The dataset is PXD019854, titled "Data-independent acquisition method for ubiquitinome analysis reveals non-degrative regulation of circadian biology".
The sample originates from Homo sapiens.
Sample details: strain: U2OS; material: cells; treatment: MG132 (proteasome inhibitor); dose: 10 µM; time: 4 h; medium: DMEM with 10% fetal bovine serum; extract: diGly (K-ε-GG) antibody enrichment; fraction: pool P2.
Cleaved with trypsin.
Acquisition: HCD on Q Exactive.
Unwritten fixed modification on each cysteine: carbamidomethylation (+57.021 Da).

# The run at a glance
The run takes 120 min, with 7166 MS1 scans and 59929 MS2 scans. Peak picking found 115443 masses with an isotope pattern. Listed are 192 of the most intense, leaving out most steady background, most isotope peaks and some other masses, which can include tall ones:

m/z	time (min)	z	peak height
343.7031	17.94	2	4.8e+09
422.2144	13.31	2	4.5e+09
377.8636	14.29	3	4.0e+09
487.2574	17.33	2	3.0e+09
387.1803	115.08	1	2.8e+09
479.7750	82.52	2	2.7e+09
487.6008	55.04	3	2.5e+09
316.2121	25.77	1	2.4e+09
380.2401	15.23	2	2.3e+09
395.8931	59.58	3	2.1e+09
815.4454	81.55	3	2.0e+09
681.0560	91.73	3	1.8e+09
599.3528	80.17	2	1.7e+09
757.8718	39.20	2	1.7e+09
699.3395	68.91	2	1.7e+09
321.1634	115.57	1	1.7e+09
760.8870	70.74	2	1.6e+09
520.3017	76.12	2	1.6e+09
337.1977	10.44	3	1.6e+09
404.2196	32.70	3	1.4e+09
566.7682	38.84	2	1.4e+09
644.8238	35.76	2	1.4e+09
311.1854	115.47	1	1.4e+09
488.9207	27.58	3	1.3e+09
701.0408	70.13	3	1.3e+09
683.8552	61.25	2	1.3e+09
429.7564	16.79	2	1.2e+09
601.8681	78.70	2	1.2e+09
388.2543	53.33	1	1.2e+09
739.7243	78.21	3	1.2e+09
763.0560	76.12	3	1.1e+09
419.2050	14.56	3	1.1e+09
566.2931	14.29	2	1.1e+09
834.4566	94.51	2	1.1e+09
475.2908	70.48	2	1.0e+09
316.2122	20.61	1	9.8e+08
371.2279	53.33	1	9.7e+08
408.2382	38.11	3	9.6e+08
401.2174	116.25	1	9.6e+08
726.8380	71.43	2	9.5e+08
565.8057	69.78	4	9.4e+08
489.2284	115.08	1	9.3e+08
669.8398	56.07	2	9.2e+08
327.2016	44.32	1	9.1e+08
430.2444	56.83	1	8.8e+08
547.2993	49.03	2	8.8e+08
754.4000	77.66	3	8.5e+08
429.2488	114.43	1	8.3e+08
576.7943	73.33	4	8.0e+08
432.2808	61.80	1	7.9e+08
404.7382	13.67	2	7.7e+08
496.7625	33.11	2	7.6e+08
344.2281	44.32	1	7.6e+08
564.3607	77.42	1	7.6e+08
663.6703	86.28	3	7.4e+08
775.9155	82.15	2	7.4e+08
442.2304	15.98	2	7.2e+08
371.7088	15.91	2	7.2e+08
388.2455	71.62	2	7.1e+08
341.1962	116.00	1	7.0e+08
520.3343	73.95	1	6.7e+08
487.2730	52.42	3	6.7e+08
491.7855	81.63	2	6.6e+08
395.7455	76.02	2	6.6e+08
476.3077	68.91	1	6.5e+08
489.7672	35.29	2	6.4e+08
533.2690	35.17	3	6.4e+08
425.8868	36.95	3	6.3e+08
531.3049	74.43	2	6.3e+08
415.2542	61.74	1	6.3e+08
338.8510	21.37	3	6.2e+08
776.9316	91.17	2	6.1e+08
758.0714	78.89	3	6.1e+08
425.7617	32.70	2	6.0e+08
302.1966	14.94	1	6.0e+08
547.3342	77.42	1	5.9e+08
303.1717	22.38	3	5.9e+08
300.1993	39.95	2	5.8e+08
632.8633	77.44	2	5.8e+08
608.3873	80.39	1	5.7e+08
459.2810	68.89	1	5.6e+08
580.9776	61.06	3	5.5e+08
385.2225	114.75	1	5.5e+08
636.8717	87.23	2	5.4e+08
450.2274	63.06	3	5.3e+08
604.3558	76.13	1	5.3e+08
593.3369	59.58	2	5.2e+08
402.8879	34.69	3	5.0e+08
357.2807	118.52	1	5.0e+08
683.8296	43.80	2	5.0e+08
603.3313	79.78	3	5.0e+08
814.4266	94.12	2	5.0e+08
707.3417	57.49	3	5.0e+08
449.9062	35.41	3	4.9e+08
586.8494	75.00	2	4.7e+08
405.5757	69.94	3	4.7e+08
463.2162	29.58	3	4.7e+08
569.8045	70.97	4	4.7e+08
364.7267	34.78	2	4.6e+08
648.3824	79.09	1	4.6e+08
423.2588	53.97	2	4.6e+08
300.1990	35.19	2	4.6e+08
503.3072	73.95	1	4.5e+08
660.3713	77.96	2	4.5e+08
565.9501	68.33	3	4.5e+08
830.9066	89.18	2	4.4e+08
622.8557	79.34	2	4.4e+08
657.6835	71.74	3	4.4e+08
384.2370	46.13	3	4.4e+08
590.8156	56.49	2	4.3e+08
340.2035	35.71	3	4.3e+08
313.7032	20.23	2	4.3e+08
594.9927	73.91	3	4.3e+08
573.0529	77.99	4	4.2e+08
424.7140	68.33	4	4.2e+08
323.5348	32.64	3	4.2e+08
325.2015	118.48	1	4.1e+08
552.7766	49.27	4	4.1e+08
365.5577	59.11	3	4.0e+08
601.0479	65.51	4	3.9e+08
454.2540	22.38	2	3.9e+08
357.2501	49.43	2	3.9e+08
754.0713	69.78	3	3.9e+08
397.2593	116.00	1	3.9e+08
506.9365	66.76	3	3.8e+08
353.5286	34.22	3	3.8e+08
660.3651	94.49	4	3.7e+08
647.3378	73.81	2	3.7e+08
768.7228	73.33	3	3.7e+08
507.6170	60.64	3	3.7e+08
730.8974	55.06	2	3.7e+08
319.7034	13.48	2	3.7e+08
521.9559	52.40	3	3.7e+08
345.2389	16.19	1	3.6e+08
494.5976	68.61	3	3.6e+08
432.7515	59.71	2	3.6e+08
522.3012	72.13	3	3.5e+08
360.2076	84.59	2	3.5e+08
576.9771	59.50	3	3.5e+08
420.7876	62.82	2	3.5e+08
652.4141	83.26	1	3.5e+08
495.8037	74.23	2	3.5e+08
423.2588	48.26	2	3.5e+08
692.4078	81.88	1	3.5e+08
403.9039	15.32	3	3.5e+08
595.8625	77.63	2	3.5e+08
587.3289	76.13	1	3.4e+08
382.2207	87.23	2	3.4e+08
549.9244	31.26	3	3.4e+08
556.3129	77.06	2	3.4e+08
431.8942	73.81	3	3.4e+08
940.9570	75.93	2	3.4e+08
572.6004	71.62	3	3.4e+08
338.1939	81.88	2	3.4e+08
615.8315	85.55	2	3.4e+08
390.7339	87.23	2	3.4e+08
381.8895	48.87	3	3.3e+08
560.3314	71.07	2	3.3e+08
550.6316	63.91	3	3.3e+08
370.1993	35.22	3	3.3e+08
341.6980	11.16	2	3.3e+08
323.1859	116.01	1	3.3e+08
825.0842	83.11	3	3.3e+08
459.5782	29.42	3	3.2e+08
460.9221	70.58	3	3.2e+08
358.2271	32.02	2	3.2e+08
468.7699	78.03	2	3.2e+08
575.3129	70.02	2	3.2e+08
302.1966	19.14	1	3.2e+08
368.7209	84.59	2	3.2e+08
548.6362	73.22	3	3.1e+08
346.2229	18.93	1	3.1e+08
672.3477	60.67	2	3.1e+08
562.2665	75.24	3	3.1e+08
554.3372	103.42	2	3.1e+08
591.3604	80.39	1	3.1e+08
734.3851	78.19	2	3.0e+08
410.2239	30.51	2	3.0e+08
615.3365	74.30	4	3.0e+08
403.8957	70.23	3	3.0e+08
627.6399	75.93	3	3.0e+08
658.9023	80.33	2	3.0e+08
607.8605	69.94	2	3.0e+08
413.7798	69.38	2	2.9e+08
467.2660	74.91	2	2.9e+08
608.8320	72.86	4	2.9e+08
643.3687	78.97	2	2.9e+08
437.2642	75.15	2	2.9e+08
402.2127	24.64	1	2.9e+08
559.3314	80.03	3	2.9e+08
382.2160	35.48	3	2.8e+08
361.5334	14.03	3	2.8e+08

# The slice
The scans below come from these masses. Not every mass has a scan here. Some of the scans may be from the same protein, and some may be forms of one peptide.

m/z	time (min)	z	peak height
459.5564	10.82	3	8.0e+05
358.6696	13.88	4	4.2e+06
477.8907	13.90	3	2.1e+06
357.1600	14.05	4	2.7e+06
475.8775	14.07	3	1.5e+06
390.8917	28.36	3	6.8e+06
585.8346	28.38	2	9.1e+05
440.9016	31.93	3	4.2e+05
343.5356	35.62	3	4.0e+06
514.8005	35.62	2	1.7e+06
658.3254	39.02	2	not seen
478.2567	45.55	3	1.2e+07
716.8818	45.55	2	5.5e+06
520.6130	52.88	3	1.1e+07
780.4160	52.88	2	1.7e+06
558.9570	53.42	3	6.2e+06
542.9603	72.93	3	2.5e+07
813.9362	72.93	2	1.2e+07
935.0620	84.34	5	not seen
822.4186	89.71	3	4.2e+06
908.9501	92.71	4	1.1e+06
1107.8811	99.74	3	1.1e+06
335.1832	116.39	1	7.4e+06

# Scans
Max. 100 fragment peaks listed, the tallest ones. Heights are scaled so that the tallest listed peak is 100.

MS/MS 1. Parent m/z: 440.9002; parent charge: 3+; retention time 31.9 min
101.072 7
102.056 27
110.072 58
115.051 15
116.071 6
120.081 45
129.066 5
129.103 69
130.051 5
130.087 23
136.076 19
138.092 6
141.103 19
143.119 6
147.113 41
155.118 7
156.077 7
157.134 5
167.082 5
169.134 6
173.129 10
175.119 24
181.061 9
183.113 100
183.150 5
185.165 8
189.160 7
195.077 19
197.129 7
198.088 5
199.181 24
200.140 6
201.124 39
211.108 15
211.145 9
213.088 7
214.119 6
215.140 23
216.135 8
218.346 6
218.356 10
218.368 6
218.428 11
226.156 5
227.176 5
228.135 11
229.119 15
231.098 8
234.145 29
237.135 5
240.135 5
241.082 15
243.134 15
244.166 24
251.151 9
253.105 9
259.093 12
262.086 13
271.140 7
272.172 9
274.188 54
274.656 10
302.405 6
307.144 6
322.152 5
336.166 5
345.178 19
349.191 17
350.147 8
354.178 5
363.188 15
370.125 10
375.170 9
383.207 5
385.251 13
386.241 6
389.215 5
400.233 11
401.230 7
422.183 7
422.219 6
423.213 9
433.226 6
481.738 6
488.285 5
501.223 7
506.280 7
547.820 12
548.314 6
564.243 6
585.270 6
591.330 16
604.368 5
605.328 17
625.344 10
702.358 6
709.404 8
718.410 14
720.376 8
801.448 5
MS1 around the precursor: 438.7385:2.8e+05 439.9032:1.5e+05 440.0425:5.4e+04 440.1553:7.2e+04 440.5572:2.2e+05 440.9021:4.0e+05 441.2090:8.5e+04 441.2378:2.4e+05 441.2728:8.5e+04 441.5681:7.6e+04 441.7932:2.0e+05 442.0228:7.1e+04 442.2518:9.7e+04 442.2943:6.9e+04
Explained peaks: [(147.113, "y1 +K"), (234.145, "y2 +S"), (363.188, "y3 +E"), (605.328, "y4 +K(gg)"), (718.410, "y5 +L"), (433.226, "y6(2+) +M(ox)"), (229.119, "b2 +EV"), (129.103, "y1-18"), (130.087, "y1-17"), (216.135, "y2-18"), (345.178, "y3-18"), (801.448, "y6-64"), (401.230, "y6-64(2+)"), (481.738, "y7-17(2+)"), (211.108, "b2-18"), (585.270, "b5-18"), (102.056, "a1"), (201.124, "a2"), (375.170, "int. LNM(ox)")]
First choice: EVLNM(ox)LK(gg)ESK
Probability: 99%
Lower-ranked matches: n/a
Source protein: Golgi apparatus protein 1 (GLG1, Q92896)

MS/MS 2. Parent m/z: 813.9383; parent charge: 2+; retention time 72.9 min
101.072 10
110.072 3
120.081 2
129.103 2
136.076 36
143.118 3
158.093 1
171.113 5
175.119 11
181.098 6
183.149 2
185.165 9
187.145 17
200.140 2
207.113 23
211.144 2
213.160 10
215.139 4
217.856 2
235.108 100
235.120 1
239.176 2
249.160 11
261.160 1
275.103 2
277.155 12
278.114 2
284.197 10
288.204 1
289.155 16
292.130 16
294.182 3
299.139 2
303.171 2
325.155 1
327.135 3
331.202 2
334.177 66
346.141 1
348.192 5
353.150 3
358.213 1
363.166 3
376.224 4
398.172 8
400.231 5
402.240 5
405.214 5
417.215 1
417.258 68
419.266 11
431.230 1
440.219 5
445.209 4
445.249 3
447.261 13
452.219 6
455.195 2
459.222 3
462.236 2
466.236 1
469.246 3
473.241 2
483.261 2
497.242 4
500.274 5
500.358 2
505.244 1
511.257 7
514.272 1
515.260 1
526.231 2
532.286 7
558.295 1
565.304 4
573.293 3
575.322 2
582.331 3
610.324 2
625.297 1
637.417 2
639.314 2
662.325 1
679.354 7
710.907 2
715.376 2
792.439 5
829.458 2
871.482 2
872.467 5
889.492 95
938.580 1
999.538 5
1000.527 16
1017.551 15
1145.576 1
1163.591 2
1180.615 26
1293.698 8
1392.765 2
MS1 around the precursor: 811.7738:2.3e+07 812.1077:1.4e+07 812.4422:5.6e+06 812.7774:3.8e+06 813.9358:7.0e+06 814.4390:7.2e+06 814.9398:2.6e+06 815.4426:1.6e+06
Explained peaks: [(175.119, "y1 +R"), (417.258, "y2 +K(gg)"), (532.286, "y3 +D"), (679.354, "y4 +F"), (792.439, "y5 +L"), (889.492, "y6 +P"), (445.249, "y6(2+)"), (1017.551, "y7 +Q"), (1180.615, "y8 +Y"), (1293.698, "y9 +L"), (1392.765, "y10 +V"), (235.108, "b2 +YA"), (334.177, "b3 +V"), (447.261, "b4 +L"), (610.324, "b5 +Y"), (158.093, "y1-17"), (400.231, "y2-17"), (514.272, "y3-18"), (515.260, "y3-17"), (662.325, "y4-17"), (871.482, "y6-18"), (872.467, "y6-17"), (999.538, "y7-18"), (1000.527, "y7-17"), (500.274, "y7-18(2+)"), (1163.591, "y8-17"), (207.113, "a2"), (419.266, "a4"), (582.331, "a5"), (143.118, "int. AV-28"), (171.113, "int. AV"), (183.149, "int. PL-28"), (185.165, "int. VL-28"), (211.144, "int. PL"), (213.160, "int. VL"), (249.160, "int. LY-28"), (261.160, "int. LF"), (277.155, "int. LY"), (284.197, "int. AVL"), (292.130, "int. YQ"), (358.213, "int. PLF"), (376.224, "int. VLY"), (405.214, "int. LYQ"), (473.241, "int. PLFD"), (505.244, "int. FDK(gg)"), (715.376, "int. PLFDK(gg)"), (101.072, "imm Q"), (120.081, "imm F"), (136.076, "imm Y")]
First choice: YAVLYQPLFDK(gg)R
Probability: 99%
Lower-ranked matches: n/a
Source protein: Nucleosome assembly protein 1-like 1 (NAP1L1, P55209)

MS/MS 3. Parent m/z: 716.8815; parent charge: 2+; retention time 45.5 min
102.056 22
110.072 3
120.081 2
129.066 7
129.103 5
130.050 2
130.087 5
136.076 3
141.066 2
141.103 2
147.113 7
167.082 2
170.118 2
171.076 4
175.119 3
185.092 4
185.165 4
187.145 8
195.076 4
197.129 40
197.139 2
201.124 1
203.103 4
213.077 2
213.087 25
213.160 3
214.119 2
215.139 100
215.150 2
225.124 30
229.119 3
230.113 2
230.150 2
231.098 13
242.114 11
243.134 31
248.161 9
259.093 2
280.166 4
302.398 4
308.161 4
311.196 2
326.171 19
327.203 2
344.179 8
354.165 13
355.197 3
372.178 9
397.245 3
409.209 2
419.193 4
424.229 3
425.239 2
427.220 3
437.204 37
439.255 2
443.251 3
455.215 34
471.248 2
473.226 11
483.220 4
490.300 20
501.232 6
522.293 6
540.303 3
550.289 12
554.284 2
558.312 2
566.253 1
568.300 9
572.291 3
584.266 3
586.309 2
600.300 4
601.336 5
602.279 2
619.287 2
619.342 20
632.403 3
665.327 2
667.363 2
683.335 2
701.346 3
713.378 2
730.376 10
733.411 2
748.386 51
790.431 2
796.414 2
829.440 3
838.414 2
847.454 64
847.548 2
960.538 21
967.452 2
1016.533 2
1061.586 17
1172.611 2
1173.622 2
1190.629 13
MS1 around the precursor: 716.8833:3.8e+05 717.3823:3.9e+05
Explained peaks: [(147.113, "y1 +K"), (248.161, "y2 +T"), (490.300, "y3 +K(gg)"), (619.342, "y4 +E"), (748.386, "y5 +E"), (847.454, "y6 +V"), (424.229, "y6(2+)"), (960.538, "y7 +L"), (1061.586, "y8 +T"), (1190.629, "y9 +E"), (243.134, "b2 +EI"), (372.178, "b3 +E"), (473.226, "b4 +T"), (586.309, "b5 +L"), (129.103, "y1-18"), (130.087, "y1-17"), (230.150, "y2-18"), (601.336, "y4-18"), (730.376, "y5-18"), (829.440, "y6-18"), (522.293, "y8-18(2+)"), (1172.611, "y9-18"), (225.124, "b2-18"), (354.165, "b3-18"), (455.215, "b4-18"), (568.300, "b5-18"), (667.363, "b6-18"), (796.414, "b7-18"), (102.056, "a1"), (215.139, "a2"), (344.179, "a3"), (558.312, "a5"), (185.165, "int. LV-28"), (201.124, "int. VE-28"), (203.103, "int. ET-28"), (213.087, "int. ET-18"), (213.160, "int. LV"), (229.119, "int. VE"), (231.098, "int. ET"), (259.093, "int. EE"), (443.251, "int. ETLV"), (471.248, "int. LVEE"), (483.220, "int. EEK(gg)-18"), (501.232, "int. EEK(gg)"), (600.300, "int. VEEK(gg)"), (602.279, "int. EEK(gg)T"), (1173.622, "y9-18 isotope")]
First choice: EIETLVEEK(gg)TK
Probability: 99%
Lower-ranked matches: n/a
Source protein: Prolyl 3-hydroxylase 1 (P3H1, Q32P28)

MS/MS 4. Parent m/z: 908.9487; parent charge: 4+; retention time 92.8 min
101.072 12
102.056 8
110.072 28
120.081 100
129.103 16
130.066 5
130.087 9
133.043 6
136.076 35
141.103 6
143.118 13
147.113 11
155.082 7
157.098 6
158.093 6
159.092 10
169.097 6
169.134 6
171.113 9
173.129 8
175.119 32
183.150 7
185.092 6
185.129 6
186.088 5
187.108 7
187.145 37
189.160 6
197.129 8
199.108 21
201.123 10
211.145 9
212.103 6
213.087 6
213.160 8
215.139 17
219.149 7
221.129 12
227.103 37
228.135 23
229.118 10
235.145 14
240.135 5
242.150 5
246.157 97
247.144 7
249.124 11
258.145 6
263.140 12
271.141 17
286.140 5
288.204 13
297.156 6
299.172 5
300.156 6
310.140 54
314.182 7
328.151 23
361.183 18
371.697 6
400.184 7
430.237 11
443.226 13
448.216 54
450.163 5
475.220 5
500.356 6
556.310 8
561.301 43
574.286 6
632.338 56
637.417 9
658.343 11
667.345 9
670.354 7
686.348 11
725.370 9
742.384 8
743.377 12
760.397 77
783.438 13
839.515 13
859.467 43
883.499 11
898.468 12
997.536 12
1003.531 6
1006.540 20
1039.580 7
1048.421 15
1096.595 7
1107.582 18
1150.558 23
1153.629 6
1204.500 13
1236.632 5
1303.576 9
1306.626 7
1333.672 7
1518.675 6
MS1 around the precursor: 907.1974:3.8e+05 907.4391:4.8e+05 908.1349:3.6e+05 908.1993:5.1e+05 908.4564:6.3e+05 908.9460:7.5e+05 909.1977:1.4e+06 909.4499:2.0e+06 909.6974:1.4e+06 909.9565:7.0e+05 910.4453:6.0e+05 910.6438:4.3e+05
Explained peaks: [(175.119, "y1 +R"), (246.157, "y2 +A"), (361.183, "y3 +D"), (448.216, "y4 +S"), (561.301, "y5 +I"), (632.338, "y6 +A"), (760.397, "y7 +Q"), (859.467, "y8 +V"), (430.237, "y8(2+)"), (1006.540, "y9 +F"), (1107.582, "y10 +T"), (1236.632, "y11 +E"), (1333.672, "y12 +P"), (667.345, "y12(2+)"), (314.182, "b2 +AK(gg)"), (443.226, "b3 +E"), (556.310, "b4 +L"), (670.354, "b5 +N"), (783.438, "b6 +I"), (898.468, "b7 +D"), (997.536, "b8 +V"), (1096.595, "b9 +V"), (1153.629, "b10 +G"), (1150.558, "b21(2+)"), (158.093, "y1-17"), (742.384, "y7-18"), (743.377, "y7-17"), (371.697, "y7-18(2+)"), (658.343, "y12-18(2+)"), (297.156, "b2-17"), (129.103, "int. VG-28"), (157.098, "int. VG"), (169.097, "int. VS-18"), (173.129, "int. IS-28"), (185.092, "int. DP-28"), (185.129, "int. AI"), (187.108, "int. VS"), (199.108, "int. PE-28"), (201.123, "int. IS"), (213.087, "int. DP"), (219.149, "int. FV-28"), (221.129, "int. TF-28"), (227.103, "int. PE"), (228.135, "int. LN"), (229.118, "int. ID"), (247.144, "int. FV"), (249.124, "int. TF"), (299.172, "int. VQA"), (310.140, "int. PET-18"), (328.151, "int. PET"), (475.220, "int. PETF"), (574.286, "int. PETFV"), (101.072, "imm Q"), (102.056, "imm E"), (110.072, "imm H"), (120.081, "imm F"), (133.043, "imm C(cam)")]
First choice: AK(gg)ELNIDVVGVSFHVGSGCTDPETFVQAISDAR
Probability: 99%
Lower-ranked matches: n/a
Source protein: Ornithine decarboxylase (ODC1, P11926)

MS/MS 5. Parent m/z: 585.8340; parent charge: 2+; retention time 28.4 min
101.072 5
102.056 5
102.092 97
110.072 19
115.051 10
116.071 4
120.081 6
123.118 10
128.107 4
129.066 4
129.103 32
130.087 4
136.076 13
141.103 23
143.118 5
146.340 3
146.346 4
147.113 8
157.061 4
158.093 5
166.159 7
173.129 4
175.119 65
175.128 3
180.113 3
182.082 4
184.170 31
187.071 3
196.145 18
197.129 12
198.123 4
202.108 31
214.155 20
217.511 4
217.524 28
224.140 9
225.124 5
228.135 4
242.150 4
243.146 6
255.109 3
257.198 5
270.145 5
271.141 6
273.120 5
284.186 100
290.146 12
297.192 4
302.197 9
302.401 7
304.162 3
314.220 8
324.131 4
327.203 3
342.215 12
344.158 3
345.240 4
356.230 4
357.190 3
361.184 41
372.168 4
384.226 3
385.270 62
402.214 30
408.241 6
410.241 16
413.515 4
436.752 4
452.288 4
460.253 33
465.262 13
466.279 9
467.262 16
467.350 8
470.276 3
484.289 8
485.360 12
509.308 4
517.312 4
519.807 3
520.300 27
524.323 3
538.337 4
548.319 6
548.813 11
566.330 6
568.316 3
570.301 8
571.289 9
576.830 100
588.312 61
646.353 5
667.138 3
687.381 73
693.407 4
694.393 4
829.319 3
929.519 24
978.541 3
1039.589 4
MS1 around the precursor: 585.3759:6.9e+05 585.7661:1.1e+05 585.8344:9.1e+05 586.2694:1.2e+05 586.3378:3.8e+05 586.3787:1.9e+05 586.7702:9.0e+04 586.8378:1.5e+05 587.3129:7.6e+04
Explained peaks: [(175.119, "y1 +R"), (290.146, "y2 +D"), (361.184, "y3 +A"), (460.253, "y4 +V"), (588.312, "y5 +Q"), (687.381, "y6 +V"), (929.519, "y7 +K(gg)"), (465.262, "y7(2+)"), (242.150, "b2 +QL"), (484.289, "b3 +K(gg)"), (158.093, "y1-17"), (273.120, "y2-17"), (344.158, "y3-17"), (570.301, "y5-18"), (571.289, "y5-17"), (224.140, "b2-18"), (225.124, "b2-17"), (466.279, "b3-18"), (467.262, "b3-17"), (566.330, "b4-17"), (693.407, "b5-18"), (694.393, "b5-17"), (978.541, "b8-18"), (101.072, "a1"), (214.155, "a2"), (576.830, "precursor-18(2+)"), (327.203, "int. VQV"), (470.276, "int. K(gg)VQ")]
First choice: QLK(gg)VQVADR
Probability: 99%
Lower-ranked matches: n/a
Source protein: Phosphoacetylglucosamine mutase (PGM3, O95394)

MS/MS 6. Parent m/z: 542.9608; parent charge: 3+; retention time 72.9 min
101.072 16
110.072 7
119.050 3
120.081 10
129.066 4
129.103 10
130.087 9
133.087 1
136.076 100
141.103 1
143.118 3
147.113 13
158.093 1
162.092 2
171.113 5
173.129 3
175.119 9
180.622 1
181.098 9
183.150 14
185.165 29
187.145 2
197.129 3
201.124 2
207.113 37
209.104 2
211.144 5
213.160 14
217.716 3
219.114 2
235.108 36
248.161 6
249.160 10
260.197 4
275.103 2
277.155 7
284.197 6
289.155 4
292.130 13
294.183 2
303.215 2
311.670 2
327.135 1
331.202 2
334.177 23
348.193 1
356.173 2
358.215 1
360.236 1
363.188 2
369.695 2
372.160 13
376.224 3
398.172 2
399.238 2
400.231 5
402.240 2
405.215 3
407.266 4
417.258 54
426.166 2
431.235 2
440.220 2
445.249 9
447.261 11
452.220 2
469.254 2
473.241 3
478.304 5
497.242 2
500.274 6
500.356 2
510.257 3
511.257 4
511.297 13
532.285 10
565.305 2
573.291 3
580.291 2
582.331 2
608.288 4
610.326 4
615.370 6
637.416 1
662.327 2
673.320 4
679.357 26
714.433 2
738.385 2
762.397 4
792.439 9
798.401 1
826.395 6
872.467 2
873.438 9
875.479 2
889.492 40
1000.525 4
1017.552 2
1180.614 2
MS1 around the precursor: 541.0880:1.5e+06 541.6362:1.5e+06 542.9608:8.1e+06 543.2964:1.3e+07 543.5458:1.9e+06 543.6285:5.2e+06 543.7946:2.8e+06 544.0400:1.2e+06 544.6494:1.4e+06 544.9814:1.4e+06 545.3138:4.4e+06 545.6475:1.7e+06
The same neutral mass as scan 2, in a different charge state and at about the same time. Recurring here: scan 2's y2, y3, y4, y5, y6, y6(2+), y7 and y8.
Explained peaks: [(175.119, "y1 +R"), (417.258, "y2 +K(gg)"), (532.285, "y3 +D"), (679.357, "y4 +F"), (792.439, "y5 +L"), (889.492, "y6 +P"), (445.249, "y6(2+)"), (1017.552, "y7 +Q"), (1180.614, "y8 +Y"), (235.108, "b2 +YA"), (334.177, "b3 +V"), (447.261, "b4 +L"), (610.326, "b5 +Y"), (738.385, "b6 +Q"), (158.093, "y1-17"), (400.231, "y2-17"), (662.327, "y4-17"), (872.467, "y6-17"), (1000.525, "y7-17"), (500.274, "y7-18(2+)"), (207.113, "a2"), (582.331, "a5"), (143.118, "int. AV-28"), (171.113, "int. AV"), (183.150, "int. PL-28"), (185.165, "int. VL-28"), (211.144, "int. PL"), (213.160, "int. VL"), (249.160, "int. LY-28"), (277.155, "int. LY"), (284.197, "int. AVL"), (292.130, "int. YQ"), (358.215, "int. PLF"), (376.224, "int. VLY"), (405.215, "int. LYQ"), (473.241, "int. PLFD"), (101.072, "imm Q"), (120.081, "imm F"), (136.076, "imm Y")]
First choice: YAVLYQPLFDK(gg)R
Probability: 99%
Lower-ranked matches: n/a
Source protein: Nucleosome assembly protein 1-like 1 (NAP1L1, P55209)

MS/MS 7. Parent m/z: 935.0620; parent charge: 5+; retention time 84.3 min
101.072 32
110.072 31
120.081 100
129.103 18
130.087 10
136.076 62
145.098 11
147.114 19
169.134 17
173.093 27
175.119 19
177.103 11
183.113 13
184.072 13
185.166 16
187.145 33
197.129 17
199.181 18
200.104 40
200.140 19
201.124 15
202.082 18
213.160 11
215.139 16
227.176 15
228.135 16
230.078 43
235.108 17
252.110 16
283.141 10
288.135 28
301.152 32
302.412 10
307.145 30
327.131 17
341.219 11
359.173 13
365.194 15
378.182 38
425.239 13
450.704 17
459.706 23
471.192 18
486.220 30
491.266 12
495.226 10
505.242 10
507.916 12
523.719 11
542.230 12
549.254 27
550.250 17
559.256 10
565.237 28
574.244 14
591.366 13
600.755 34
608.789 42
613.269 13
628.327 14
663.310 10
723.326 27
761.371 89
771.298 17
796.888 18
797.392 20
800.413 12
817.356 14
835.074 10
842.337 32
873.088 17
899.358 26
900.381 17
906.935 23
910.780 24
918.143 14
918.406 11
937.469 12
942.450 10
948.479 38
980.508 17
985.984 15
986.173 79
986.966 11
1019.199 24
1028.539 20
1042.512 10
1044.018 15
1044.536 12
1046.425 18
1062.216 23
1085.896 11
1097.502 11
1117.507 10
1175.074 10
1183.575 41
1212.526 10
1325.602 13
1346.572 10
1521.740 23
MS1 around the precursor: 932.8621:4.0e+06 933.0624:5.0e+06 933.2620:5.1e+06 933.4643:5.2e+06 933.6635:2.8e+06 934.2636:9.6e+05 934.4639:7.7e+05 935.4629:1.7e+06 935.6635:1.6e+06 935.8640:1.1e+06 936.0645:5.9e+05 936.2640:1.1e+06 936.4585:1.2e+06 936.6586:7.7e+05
Explained peaks: none made
First choice: unknown

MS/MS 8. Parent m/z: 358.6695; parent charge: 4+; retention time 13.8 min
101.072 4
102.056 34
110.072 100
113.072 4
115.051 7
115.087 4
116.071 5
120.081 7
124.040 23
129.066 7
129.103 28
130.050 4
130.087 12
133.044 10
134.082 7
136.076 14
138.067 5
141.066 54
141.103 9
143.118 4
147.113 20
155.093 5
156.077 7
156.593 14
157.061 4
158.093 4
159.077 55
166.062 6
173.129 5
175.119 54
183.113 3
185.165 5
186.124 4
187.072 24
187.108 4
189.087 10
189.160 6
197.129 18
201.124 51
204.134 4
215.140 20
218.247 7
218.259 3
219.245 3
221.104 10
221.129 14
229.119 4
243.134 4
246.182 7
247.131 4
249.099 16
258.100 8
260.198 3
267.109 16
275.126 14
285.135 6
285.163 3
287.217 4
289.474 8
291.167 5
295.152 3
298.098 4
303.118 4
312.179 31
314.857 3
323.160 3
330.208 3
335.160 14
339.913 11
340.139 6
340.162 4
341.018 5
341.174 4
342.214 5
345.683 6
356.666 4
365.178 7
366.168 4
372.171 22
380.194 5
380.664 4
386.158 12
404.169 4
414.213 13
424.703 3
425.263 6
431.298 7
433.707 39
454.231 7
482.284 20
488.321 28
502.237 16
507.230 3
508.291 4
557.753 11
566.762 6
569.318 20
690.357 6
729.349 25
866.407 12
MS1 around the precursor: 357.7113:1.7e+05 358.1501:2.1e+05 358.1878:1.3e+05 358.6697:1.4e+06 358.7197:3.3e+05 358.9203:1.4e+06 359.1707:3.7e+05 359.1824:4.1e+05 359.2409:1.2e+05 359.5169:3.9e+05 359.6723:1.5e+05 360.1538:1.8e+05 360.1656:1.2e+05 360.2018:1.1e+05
Explained peaks: [(175.119, "y1 +R"), (312.179, "y2 +H"), (156.593, "y2(2+)"), (425.263, "y3 +L"), (482.284, "y4 +G"), (569.318, "y5 +S"), (285.163, "y5(2+)"), (729.349, "y6 +C"), (365.178, "y6(2+)"), (866.407, "y7 +H"), (433.707, "y7(2+)"), (289.474, "y7(3+)"), (502.237, "y8(2+) +H"), (335.160, "y8(3+)"), (566.762, "y9(2+) +E"), (187.072, "b2 +GE"), (158.093, "y1-17"), (295.152, "y2-17"), (356.666, "y6-17(2+)"), (424.703, "y7-18(2+)"), (557.753, "y9-18(2+)"), (159.077, "a2"), (380.194, "int. IEH"), (386.158, "int. EHH-18"), (404.169, "int. EHH"), (102.056, "imm E"), (110.072, "imm H"), (133.044, "imm C(cam)")]
First choice: GEIEHHCSGLHR
Probability: 99%
Lower-ranked matches: n/a
Source protein: Golgi apparatus protein 1 (GLG1, Q92896)

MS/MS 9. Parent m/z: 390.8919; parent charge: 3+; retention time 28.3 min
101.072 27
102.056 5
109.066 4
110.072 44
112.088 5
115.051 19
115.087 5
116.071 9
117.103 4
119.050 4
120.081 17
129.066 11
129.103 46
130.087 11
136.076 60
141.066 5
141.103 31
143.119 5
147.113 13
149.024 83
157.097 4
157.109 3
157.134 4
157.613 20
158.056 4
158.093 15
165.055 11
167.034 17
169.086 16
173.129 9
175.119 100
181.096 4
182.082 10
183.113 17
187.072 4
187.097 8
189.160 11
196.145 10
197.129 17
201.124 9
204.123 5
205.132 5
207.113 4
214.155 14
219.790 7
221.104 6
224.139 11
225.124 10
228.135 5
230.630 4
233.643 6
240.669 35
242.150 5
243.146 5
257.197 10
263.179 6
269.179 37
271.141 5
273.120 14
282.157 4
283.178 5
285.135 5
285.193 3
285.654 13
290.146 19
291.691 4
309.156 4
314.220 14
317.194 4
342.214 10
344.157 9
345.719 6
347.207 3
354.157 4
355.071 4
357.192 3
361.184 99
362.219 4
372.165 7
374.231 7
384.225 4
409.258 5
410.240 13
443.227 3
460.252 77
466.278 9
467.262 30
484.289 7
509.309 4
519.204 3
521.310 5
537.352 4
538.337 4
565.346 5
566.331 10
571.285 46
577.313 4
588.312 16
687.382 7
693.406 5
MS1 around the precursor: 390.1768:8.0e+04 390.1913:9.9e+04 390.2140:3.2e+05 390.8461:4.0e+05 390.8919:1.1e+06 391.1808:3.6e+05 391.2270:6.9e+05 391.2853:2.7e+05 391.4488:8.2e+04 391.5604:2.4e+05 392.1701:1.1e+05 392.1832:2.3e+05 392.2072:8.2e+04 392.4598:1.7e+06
The same neutral mass as scan 5, in a different charge state and at about the same time. Recurring here: that scan's b2, b3, y1, y2, y3, y4, y5 and y6.
Explained peaks: [(175.119, "y1 +R"), (290.146, "y2 +D"), (361.184, "y3 +A"), (181.096, "y3(2+)"), (460.252, "y4 +V"), (230.630, "y4(2+)"), (588.312, "y5 +Q"), (687.382, "y6 +V"), (242.150, "b2 +QL"), (484.289, "b3 +K(gg)"), (157.109, "y1-18"), (158.093, "y1-17"), (273.120, "y2-17"), (344.157, "y3-17"), (443.227, "y4-17"), (571.285, "y5-17"), (285.654, "y5-18(2+)"), (224.139, "b2-18"), (225.124, "b2-17"), (466.278, "b3-18"), (467.262, "b3-17"), (233.643, "b3-18(2+)"), (565.346, "b4-18"), (566.331, "b4-17"), (283.178, "b4-18(2+)"), (693.406, "b5-18"), (347.207, "b5-18(2+)"), (101.072, "a1"), (214.155, "a2"), (187.072, "int. AD"), (228.135, "int. VQ"), (314.220, "int. K(gg)V-28"), (342.214, "int. K(gg)V"), (112.088, "imm R-17")]
First choice: QLK(gg)VQVADR
Probability: 99%
Lower-ranked matches: n/a
Source protein: Phosphoacetylglucosamine mutase (PGM3, O95394)

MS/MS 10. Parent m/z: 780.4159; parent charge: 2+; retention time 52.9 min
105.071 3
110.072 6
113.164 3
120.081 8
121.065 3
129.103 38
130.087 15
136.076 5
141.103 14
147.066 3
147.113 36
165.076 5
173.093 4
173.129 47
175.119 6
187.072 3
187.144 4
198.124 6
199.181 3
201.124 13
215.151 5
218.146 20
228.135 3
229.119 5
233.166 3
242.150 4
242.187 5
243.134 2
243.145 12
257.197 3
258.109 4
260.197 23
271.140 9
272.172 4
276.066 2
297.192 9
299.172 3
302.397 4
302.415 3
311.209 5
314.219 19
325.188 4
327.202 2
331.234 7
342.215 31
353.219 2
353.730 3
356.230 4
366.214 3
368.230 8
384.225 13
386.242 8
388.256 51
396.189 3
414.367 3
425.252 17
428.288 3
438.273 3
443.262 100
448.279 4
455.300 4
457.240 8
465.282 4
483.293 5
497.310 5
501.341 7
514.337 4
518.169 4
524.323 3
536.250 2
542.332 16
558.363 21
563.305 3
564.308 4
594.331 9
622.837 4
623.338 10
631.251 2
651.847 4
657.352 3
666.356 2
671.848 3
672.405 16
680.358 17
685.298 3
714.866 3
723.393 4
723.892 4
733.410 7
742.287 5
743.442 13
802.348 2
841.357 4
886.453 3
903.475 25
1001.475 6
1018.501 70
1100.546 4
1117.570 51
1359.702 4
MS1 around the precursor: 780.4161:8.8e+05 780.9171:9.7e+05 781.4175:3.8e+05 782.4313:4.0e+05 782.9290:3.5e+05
Explained peaks: [(147.113, "y1 +K"), (260.197, "y2 +L"), (331.234, "y3 +A"), (388.256, "y4 +G"), (501.341, "y5 +I"), (558.363, "y6 +G"), (672.405, "y7 +N"), (743.442, "y8 +A"), (903.475, "y9 +C"), (1018.501, "y10 +D"), (1117.570, "y11 +V"), (1359.702, "y12 +K(gg)"), (680.358, "y12(2+)"), (201.124, "b2 +SL"), (443.262, "b3 +K(gg)"), (542.332, "b4 +V"), (657.352, "b5 +D"), (129.103, "y1-18"), (130.087, "y1-17"), (242.187, "y2-18"), (886.453, "y9-17"), (1001.475, "y10-17"), (1100.546, "y11-17"), (671.848, "y12-17(2+)"), (425.252, "b3-18"), (524.323, "b4-18"), (173.129, "a2"), (514.337, "a4"), (228.135, "int. GIG"), (242.150, "int. IGA"), (276.066, "int. DC"), (299.172, "int. GIGA"), (314.219, "int. K(gg)V-28"), (342.215, "int. K(gg)V"), (356.230, "int. LK(gg)"), (455.300, "int. LK(gg)V"), (457.240, "int. K(gg)VD")]
First choice: SLK(gg)VDCANGIGALK
Probability: 99%
Lower-ranked matches: n/a
Source protein: Phosphoacetylglucosamine mutase (PGM3, O95394)

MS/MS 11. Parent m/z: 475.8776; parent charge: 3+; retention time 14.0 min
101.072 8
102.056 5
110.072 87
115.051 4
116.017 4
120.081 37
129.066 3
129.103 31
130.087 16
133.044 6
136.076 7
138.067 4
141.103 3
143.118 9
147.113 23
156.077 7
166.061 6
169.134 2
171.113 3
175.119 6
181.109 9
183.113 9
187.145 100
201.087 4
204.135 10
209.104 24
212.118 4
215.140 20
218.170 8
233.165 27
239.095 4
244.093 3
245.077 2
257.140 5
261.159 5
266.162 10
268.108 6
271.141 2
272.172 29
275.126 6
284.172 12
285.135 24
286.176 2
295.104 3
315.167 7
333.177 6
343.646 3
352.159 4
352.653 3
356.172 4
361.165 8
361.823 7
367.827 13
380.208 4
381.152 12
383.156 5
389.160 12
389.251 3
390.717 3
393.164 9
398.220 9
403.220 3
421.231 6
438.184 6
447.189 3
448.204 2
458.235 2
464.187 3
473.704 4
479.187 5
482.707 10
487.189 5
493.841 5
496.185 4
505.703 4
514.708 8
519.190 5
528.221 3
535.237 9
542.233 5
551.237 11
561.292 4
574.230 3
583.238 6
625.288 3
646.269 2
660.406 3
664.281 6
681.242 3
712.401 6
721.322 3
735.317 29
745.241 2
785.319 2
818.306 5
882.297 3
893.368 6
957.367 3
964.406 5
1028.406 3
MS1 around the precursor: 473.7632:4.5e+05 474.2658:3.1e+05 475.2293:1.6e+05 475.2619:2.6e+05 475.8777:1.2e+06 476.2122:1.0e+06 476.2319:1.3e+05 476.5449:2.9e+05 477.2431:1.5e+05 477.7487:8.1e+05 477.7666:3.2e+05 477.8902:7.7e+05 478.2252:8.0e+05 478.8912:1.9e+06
Explained peaks: [(147.113, "y1 +K"), (284.172, "y2 +H"), (421.231, "y3 +H"), (625.288, "y5 +GM(ox)"), (785.319, "y6 +C"), (393.164, "y6(2+)"), (957.367, "y8 +GD"), (479.187, "y8(2+)"), (1028.406, "y9 +A"), (514.708, "y9(2+)"), (583.238, "y10(2+) +H"), (389.160, "y10(3+)"), (438.184, "y11(3+) +F"), (261.159, "b2 +IF"), (398.220, "b3 +H"), (129.103, "y1-18"), (130.087, "y1-17"), (266.162, "y2-18"), (403.220, "y3-18"), (551.237, "y4-17"), (561.292, "y5-64"), (721.322, "y6-64"), (361.165, "y6-64(2+)"), (893.368, "y8-64"), (447.189, "y8-64(2+)"), (964.406, "y9-64"), (482.707, "y9-64(2+)"), (505.703, "y9-18(2+)"), (574.230, "y10-18(2+)"), (380.208, "b3-18"), (233.165, "a2"), (244.093, "int. AGD"), (356.172, "int. FHA"), (381.152, "int. HAGD"), (110.072, "imm H"), (120.081, "imm F"), (133.044, "imm C(cam)")]
First choice: IFHAGDCGM(ox)HHK
Probability: 99%
Lower-ranked matches: n/a
Source protein: Alpha-1,6-mannosyl-glycoprotein 2-beta-N-acetylglucosaminyltransferase (MGAT2, Q10469)
Another precursor seems to contribute: TLAESDEGK, 2+, precursor 475.23. Ions: y2 204.135, b2 215.140, b3 286.176, y3 333.177, y4 448.204, y5 535.237, y6 664.281, y7 735.317

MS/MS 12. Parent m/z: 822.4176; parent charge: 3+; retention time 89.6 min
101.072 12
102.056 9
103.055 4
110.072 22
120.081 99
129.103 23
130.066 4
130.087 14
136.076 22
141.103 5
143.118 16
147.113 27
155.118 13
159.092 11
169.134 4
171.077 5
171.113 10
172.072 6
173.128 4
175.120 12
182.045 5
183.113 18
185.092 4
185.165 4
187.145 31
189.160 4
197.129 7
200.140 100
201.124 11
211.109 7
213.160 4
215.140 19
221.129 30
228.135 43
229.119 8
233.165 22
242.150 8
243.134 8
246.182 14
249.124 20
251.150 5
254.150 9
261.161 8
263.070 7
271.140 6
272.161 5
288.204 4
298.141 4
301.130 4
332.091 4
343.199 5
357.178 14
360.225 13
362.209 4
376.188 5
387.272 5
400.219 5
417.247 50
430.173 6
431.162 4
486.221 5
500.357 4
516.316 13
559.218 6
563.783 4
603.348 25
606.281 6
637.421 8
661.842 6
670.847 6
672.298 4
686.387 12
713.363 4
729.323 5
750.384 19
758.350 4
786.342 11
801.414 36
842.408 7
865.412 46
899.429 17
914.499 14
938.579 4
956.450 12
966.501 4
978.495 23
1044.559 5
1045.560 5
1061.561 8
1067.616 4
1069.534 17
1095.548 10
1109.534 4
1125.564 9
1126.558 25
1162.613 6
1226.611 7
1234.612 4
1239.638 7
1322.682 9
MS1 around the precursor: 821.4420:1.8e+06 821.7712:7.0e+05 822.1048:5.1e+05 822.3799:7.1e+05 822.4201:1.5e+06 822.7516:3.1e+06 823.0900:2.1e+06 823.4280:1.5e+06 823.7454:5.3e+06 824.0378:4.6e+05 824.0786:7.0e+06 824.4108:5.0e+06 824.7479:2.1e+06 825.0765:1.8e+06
Explained peaks: [(147.113, "y1 +K"), (246.182, "y2 +V"), (360.225, "y3 +N"), (417.247, "y4 +G"), (516.316, "y5 +V"), (603.348, "y6 +S"), (750.384, "y7 +M(ox)"), (865.412, "y8 +D"), (978.495, "y9 +I"), (1125.564, "y10 +F"), (1226.611, "y11 +T"), (228.135, "b2 +NL"), (357.178, "b3 +E"), (486.221, "b4 +E"), (786.342, "b6 +YH"), (899.429, "b7 +L"), (956.450, "b8 +G"), (1069.534, "b9 +I"), (1126.558, "b10 +G"), (563.783, "b10(2+)"), (1239.638, "b11 +I"), (670.847, "b12(2+) +T"), (129.103, "y1-18"), (130.087, "y1-17"), (343.199, "y3-17"), (400.219, "y4-17"), (686.387, "y7-64"), (801.414, "y8-64"), (914.499, "y9-64"), (1061.561, "y10-64"), (1162.613, "y11-64"), (211.109, "b2-17"), (1109.534, "b10-17"), (1322.682, "b12-18"), (661.842, "b12-18(2+)"), (200.140, "a2"), (758.350, "a6"), (143.118, "int. LG-28"), (171.113, "int. LG"), (172.072, "int. GN"), (187.145, "int. IT-28"), (197.129, "int. IT-18"), (201.124, "int. ID-28"), (215.140, "int. IT"), (221.129, "int. TF-28"), (229.119, "int. ID"), (233.165, "int. FI-28"), (243.134, "int. LE"), (249.124, "int. TF"), (251.150, "int. HL"), (254.150, "int. GIT-18"), (261.161, "int. FI"), (263.070, "int. DM(ox)"), (271.140, "int. VGN"), (272.161, "int. GIT"), (301.130, "int. YH"), (362.209, "int. ITF"), (376.188, "int. FID"), (430.173, "int. EYH"), (559.218, "int. EEYH"), (102.056, "imm E"), (110.072, "imm H"), (120.081, "imm F"), (136.076, "imm Y")]
First choice: NLEEYHLGIGITFIDM(ox)SVGNVK
Probability: 99%
Lower-ranked matches: n/a
Source protein: Arf-GAP with Rho-GAP domain, ANK repeat and PH domain-containing protein 1 (ARAP1, Q96P48)

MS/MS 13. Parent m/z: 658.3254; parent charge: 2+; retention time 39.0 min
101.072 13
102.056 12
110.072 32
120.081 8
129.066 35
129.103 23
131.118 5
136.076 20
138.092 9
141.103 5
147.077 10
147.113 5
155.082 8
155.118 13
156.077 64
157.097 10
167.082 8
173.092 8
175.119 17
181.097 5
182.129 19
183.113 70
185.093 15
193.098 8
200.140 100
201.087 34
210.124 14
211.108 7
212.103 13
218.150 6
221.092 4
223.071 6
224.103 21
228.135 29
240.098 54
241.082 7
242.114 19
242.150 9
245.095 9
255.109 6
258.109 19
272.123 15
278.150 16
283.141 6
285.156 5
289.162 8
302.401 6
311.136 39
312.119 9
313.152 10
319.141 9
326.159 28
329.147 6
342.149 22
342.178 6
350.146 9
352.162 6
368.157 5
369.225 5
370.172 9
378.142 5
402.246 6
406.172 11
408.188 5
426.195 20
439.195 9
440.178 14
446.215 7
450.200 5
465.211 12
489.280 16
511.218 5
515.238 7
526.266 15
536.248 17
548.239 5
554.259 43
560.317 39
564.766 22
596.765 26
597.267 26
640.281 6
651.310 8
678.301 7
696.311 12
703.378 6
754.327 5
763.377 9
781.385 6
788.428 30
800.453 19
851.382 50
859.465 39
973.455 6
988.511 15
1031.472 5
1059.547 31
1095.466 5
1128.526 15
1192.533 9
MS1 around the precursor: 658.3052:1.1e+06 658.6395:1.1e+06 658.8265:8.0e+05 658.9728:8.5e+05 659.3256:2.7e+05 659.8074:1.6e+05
Explained peaks: none made
First choice: unknown

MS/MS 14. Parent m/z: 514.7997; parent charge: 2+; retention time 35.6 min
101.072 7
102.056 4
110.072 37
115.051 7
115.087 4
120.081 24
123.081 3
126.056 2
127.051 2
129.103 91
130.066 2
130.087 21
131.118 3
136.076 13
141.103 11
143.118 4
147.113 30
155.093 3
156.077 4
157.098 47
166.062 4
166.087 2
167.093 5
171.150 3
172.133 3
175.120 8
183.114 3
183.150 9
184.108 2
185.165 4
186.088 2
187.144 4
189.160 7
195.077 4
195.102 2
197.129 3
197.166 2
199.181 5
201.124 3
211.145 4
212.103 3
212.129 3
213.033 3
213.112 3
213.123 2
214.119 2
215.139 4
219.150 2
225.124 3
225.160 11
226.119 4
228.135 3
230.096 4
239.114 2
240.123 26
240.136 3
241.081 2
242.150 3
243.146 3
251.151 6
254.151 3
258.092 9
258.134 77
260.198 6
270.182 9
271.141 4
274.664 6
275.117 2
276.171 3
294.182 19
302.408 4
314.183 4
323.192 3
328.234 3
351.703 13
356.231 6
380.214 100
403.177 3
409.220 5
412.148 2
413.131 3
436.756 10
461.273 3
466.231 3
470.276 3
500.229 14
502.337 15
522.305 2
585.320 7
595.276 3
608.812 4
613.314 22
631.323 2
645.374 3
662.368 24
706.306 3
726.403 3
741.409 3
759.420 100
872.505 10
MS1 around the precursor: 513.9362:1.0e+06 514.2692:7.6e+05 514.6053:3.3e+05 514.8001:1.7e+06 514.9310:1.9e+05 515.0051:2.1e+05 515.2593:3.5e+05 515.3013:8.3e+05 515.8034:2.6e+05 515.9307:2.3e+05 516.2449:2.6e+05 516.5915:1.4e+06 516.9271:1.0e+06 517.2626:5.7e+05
Explained peaks: [(147.113, "y1 +K"), (260.198, "y2 +L"), (502.337, "y3 +K(gg)"), (662.368, "y4 +C"), (759.420, "y5 +P"), (380.214, "y5(2+)"), (872.505, "y6 +L"), (436.756, "y6(2+)"), (157.098, "b2 +GV"), (270.182, "b3 +L"), (130.087, "y1-17"), (129.103, "a2"), (183.150, "int. LP-28"), (211.145, "int. LP"), (230.096, "int. PC-28"), (258.092, "int. PC"), (328.234, "int. K(gg)L-28"), (356.231, "int. K(gg)L"), (403.177, "int. CK(gg)"), (500.229, "int. PCK(gg)"), (613.314, "int. LPCK(gg)")]
First choice: GVLPCK(gg)LK
Probability: 90%
Lower-ranked matches: n/a
Source protein: Growth factor receptor-bound protein 10 (GRB10, Q13322) (or a close relative)

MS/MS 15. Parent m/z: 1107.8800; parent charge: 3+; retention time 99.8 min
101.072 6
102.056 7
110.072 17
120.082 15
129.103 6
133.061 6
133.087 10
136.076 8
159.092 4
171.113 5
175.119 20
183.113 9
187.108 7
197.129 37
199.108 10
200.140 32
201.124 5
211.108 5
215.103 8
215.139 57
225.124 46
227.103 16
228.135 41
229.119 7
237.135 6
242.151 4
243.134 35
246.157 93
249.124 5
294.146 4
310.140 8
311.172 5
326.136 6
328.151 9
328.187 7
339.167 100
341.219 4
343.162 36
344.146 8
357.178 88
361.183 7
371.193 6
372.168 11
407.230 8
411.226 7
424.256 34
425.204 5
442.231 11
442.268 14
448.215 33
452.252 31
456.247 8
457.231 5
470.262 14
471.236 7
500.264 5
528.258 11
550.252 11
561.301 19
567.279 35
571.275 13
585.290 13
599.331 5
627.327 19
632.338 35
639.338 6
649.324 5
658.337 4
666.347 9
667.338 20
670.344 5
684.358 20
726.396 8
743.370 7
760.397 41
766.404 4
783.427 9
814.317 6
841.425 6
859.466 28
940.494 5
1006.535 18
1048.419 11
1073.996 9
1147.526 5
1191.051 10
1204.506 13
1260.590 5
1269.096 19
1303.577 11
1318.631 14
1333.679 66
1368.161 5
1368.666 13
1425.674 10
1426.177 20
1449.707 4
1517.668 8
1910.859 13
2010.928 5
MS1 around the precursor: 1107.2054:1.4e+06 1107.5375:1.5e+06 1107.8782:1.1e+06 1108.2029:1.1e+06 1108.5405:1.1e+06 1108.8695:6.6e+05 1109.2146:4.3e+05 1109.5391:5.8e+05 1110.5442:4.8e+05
Explained peaks: [(175.119, "y1 +R"), (246.157, "y2 +A"), (361.183, "y3 +D"), (448.215, "y4 +S"), (561.301, "y5 +I"), (632.338, "y6 +A"), (760.397, "y7 +Q"), (859.466, "y8 +V"), (1006.535, "y9 +F"), (1333.679, "y12 +PET"), (667.338, "y12(2+)"), (1910.859, "y18"), (1073.996, "y20(2+) +HV"), (1147.526, "y21(2+) +F"), (1191.051, "y22(2+) +S"), (1269.096, "y24(2+) +GV"), (1318.631, "y25(2+) +V"), (1368.161, "y26(2+) +V"), (1425.674, "y27(2+) +D"), (243.134, "b2 +EL"), (357.178, "b3 +N"), (470.262, "b4 +I"), (585.290, "b5 +D"), (684.358, "b6 +V"), (783.427, "b7 +V"), (743.370, "y7-17"), (658.337, "y12-18(2+)"), (1260.590, "y24-17(2+)"), (225.124, "b2-18"), (339.167, "b3-18"), (452.252, "b4-18"), (567.279, "b5-18"), (666.347, "b6-18"), (766.404, "b7-17"), (102.056, "a1"), (215.139, "a2"), (442.268, "a4"), (183.113, "int. IS-18"), (187.108, "int. VS"), (199.108, "int. PE-28"), (200.140, "int. LN-28"), (201.124, "int. IS"), (215.103, "int. DV"), (227.103, "int. PE"), (228.135, "int. LN"), (229.119, "int. ID"), (237.135, "int. HV"), (249.124, "int. TF"), (310.140, "int. PET-18"), (328.151, "int. PET"), (328.187, "int. IDV"), (341.219, "int. LNI"), (343.162, "int. NID"), (371.193, "int. DVVG"), (372.168, "int. SFH"), (442.231, "int. NIDV"), (456.247, "int. LNID"), (471.236, "int. VSFH"), (101.072, "imm Q"), (110.072, "imm H"), (120.082, "imm F"), (1368.666, "y26(2+) isotope"), (1426.177, "y27(2+) isotope")]
First choice: ELNIDVVGVSFHVGSGCTDPETFVQAISDAR with an M+2 precursor
Probability: 90%
Lower-ranked matches: n/a
Source protein: Ornithine decarboxylase (ODC1, P11926)

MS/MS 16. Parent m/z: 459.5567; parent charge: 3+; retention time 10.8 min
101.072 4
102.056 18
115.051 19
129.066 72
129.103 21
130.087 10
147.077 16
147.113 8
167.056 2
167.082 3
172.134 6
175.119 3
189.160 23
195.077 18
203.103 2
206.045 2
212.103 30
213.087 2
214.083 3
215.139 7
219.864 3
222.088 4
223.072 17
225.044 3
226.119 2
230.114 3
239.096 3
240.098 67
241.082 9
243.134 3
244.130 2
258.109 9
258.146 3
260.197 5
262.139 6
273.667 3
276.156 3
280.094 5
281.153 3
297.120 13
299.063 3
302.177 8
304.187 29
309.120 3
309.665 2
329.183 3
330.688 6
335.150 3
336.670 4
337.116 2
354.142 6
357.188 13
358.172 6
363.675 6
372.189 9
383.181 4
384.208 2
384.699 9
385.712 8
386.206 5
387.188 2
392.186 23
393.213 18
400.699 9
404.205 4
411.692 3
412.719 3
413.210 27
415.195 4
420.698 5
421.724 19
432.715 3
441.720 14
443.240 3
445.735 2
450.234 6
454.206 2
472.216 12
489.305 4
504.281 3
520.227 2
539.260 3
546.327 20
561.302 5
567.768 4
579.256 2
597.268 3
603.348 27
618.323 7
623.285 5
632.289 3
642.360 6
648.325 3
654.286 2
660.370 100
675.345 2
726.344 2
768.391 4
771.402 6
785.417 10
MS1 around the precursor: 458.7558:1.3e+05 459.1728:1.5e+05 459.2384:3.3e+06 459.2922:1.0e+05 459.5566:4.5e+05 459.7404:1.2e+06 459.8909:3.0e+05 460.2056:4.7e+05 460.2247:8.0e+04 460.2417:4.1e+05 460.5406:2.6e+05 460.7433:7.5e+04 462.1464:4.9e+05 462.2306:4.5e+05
Explained peaks: [(147.113, "y1 +K"), (276.156, "y2 +E"), (203.103, "y3(2+) +E"), (520.227, "y4 +D"), (648.325, "y5 +K"), (445.735, "y6(2+) +K(gg)"), (567.768, "y8(2+) +DE"), (632.289, "y9(2+) +E"), (243.134, "b2 +IE"), (129.103, "y1-18"), (130.087, "y1-17"), (258.146, "y2-18"), (387.188, "y3-18"), (623.285, "y9-18(2+)"), (215.139, "a2"), (102.056, "imm E")]
First choice: IEDEK(gg)KDEEK
Probability: 75%
Lower-ranked matches: IEDEKK(gg)DEEK (prob. 15%)
The site of the modification is ambiguous.
Source protein: Nucleosome assembly protein 1-like 1 (NAP1L1, P55209)

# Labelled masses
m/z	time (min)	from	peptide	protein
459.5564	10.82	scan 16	IEDEK(gg)KDEEK (site uncertain)	NAP1L1
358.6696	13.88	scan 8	GEIEHHCSGLHR	GLG1
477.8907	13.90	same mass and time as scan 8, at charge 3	GEIEHHCSGLHR	GLG1
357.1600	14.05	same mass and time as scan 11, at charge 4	IFHAGDCGM(ox)HHK	MGAT2
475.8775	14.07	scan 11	IFHAGDCGM(ox)HHK	MGAT2
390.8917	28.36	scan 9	QLK(gg)VQVADR	PGM3
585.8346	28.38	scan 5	QLK(gg)VQVADR	PGM3
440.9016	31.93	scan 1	EVLNM(ox)LK(gg)ESK	GLG1
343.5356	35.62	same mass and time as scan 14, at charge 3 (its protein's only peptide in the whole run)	GVLPCK(gg)LK	GRB10 (or a close relative) (rests on one peptide)
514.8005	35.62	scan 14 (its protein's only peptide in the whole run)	GVLPCK(gg)LK	GRB10 (or a close relative) (rests on one peptide)
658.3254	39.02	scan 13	unassigned	-
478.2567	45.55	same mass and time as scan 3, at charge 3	EIETLVEEK(gg)TK	P3H1
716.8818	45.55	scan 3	EIETLVEEK(gg)TK	P3H1
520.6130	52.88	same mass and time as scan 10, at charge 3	SLK(gg)VDCANGIGALK	PGM3
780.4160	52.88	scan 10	SLK(gg)VDCANGIGALK	PGM3
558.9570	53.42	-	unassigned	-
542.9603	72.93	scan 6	YAVLYQPLFDK(gg)R	NAP1L1
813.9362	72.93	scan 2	YAVLYQPLFDK(gg)R	NAP1L1
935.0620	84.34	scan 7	unassigned	-
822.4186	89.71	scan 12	NLEEYHLGIGITFIDM(ox)SVGNVK	ARAP1
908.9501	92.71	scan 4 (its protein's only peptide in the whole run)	AK(gg)ELNIDVVGVSFHVGSGCTDPETFVQAISDAR	ODC1 (rests on one peptide)
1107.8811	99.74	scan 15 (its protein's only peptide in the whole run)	ELNIDVVGVSFHVGSGCTDPETFVQAISDAR with an M+2 precursor	ODC1 (rests on one peptide)
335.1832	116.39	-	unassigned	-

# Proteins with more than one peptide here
- Scans 1 and 8: 2 peptides of Golgi apparatus protein 1 (GLG1, Q92896). These scans cover residues 446-457 and 1049-1058 of its 1179 residues.
- Scans 2, 6 and 16: 2 peptides of Nucleosome assembly protein 1-like 1 (NAP1L1, P55209). These scans cover residues 106-117 and 152-161 of its 391 residues.
- Scans 4 and 15: 2 peptides of Ornithine decarboxylase (ODC1, P11926). These scans cover residues 184-216 of its 461 residues.
- Scans 5, 9 and 10: 2 peptides of Phosphoacetylglucosamine mutase (PGM3, O95394). These scans cover residues 207-220 and 451-459 of its 542 residues.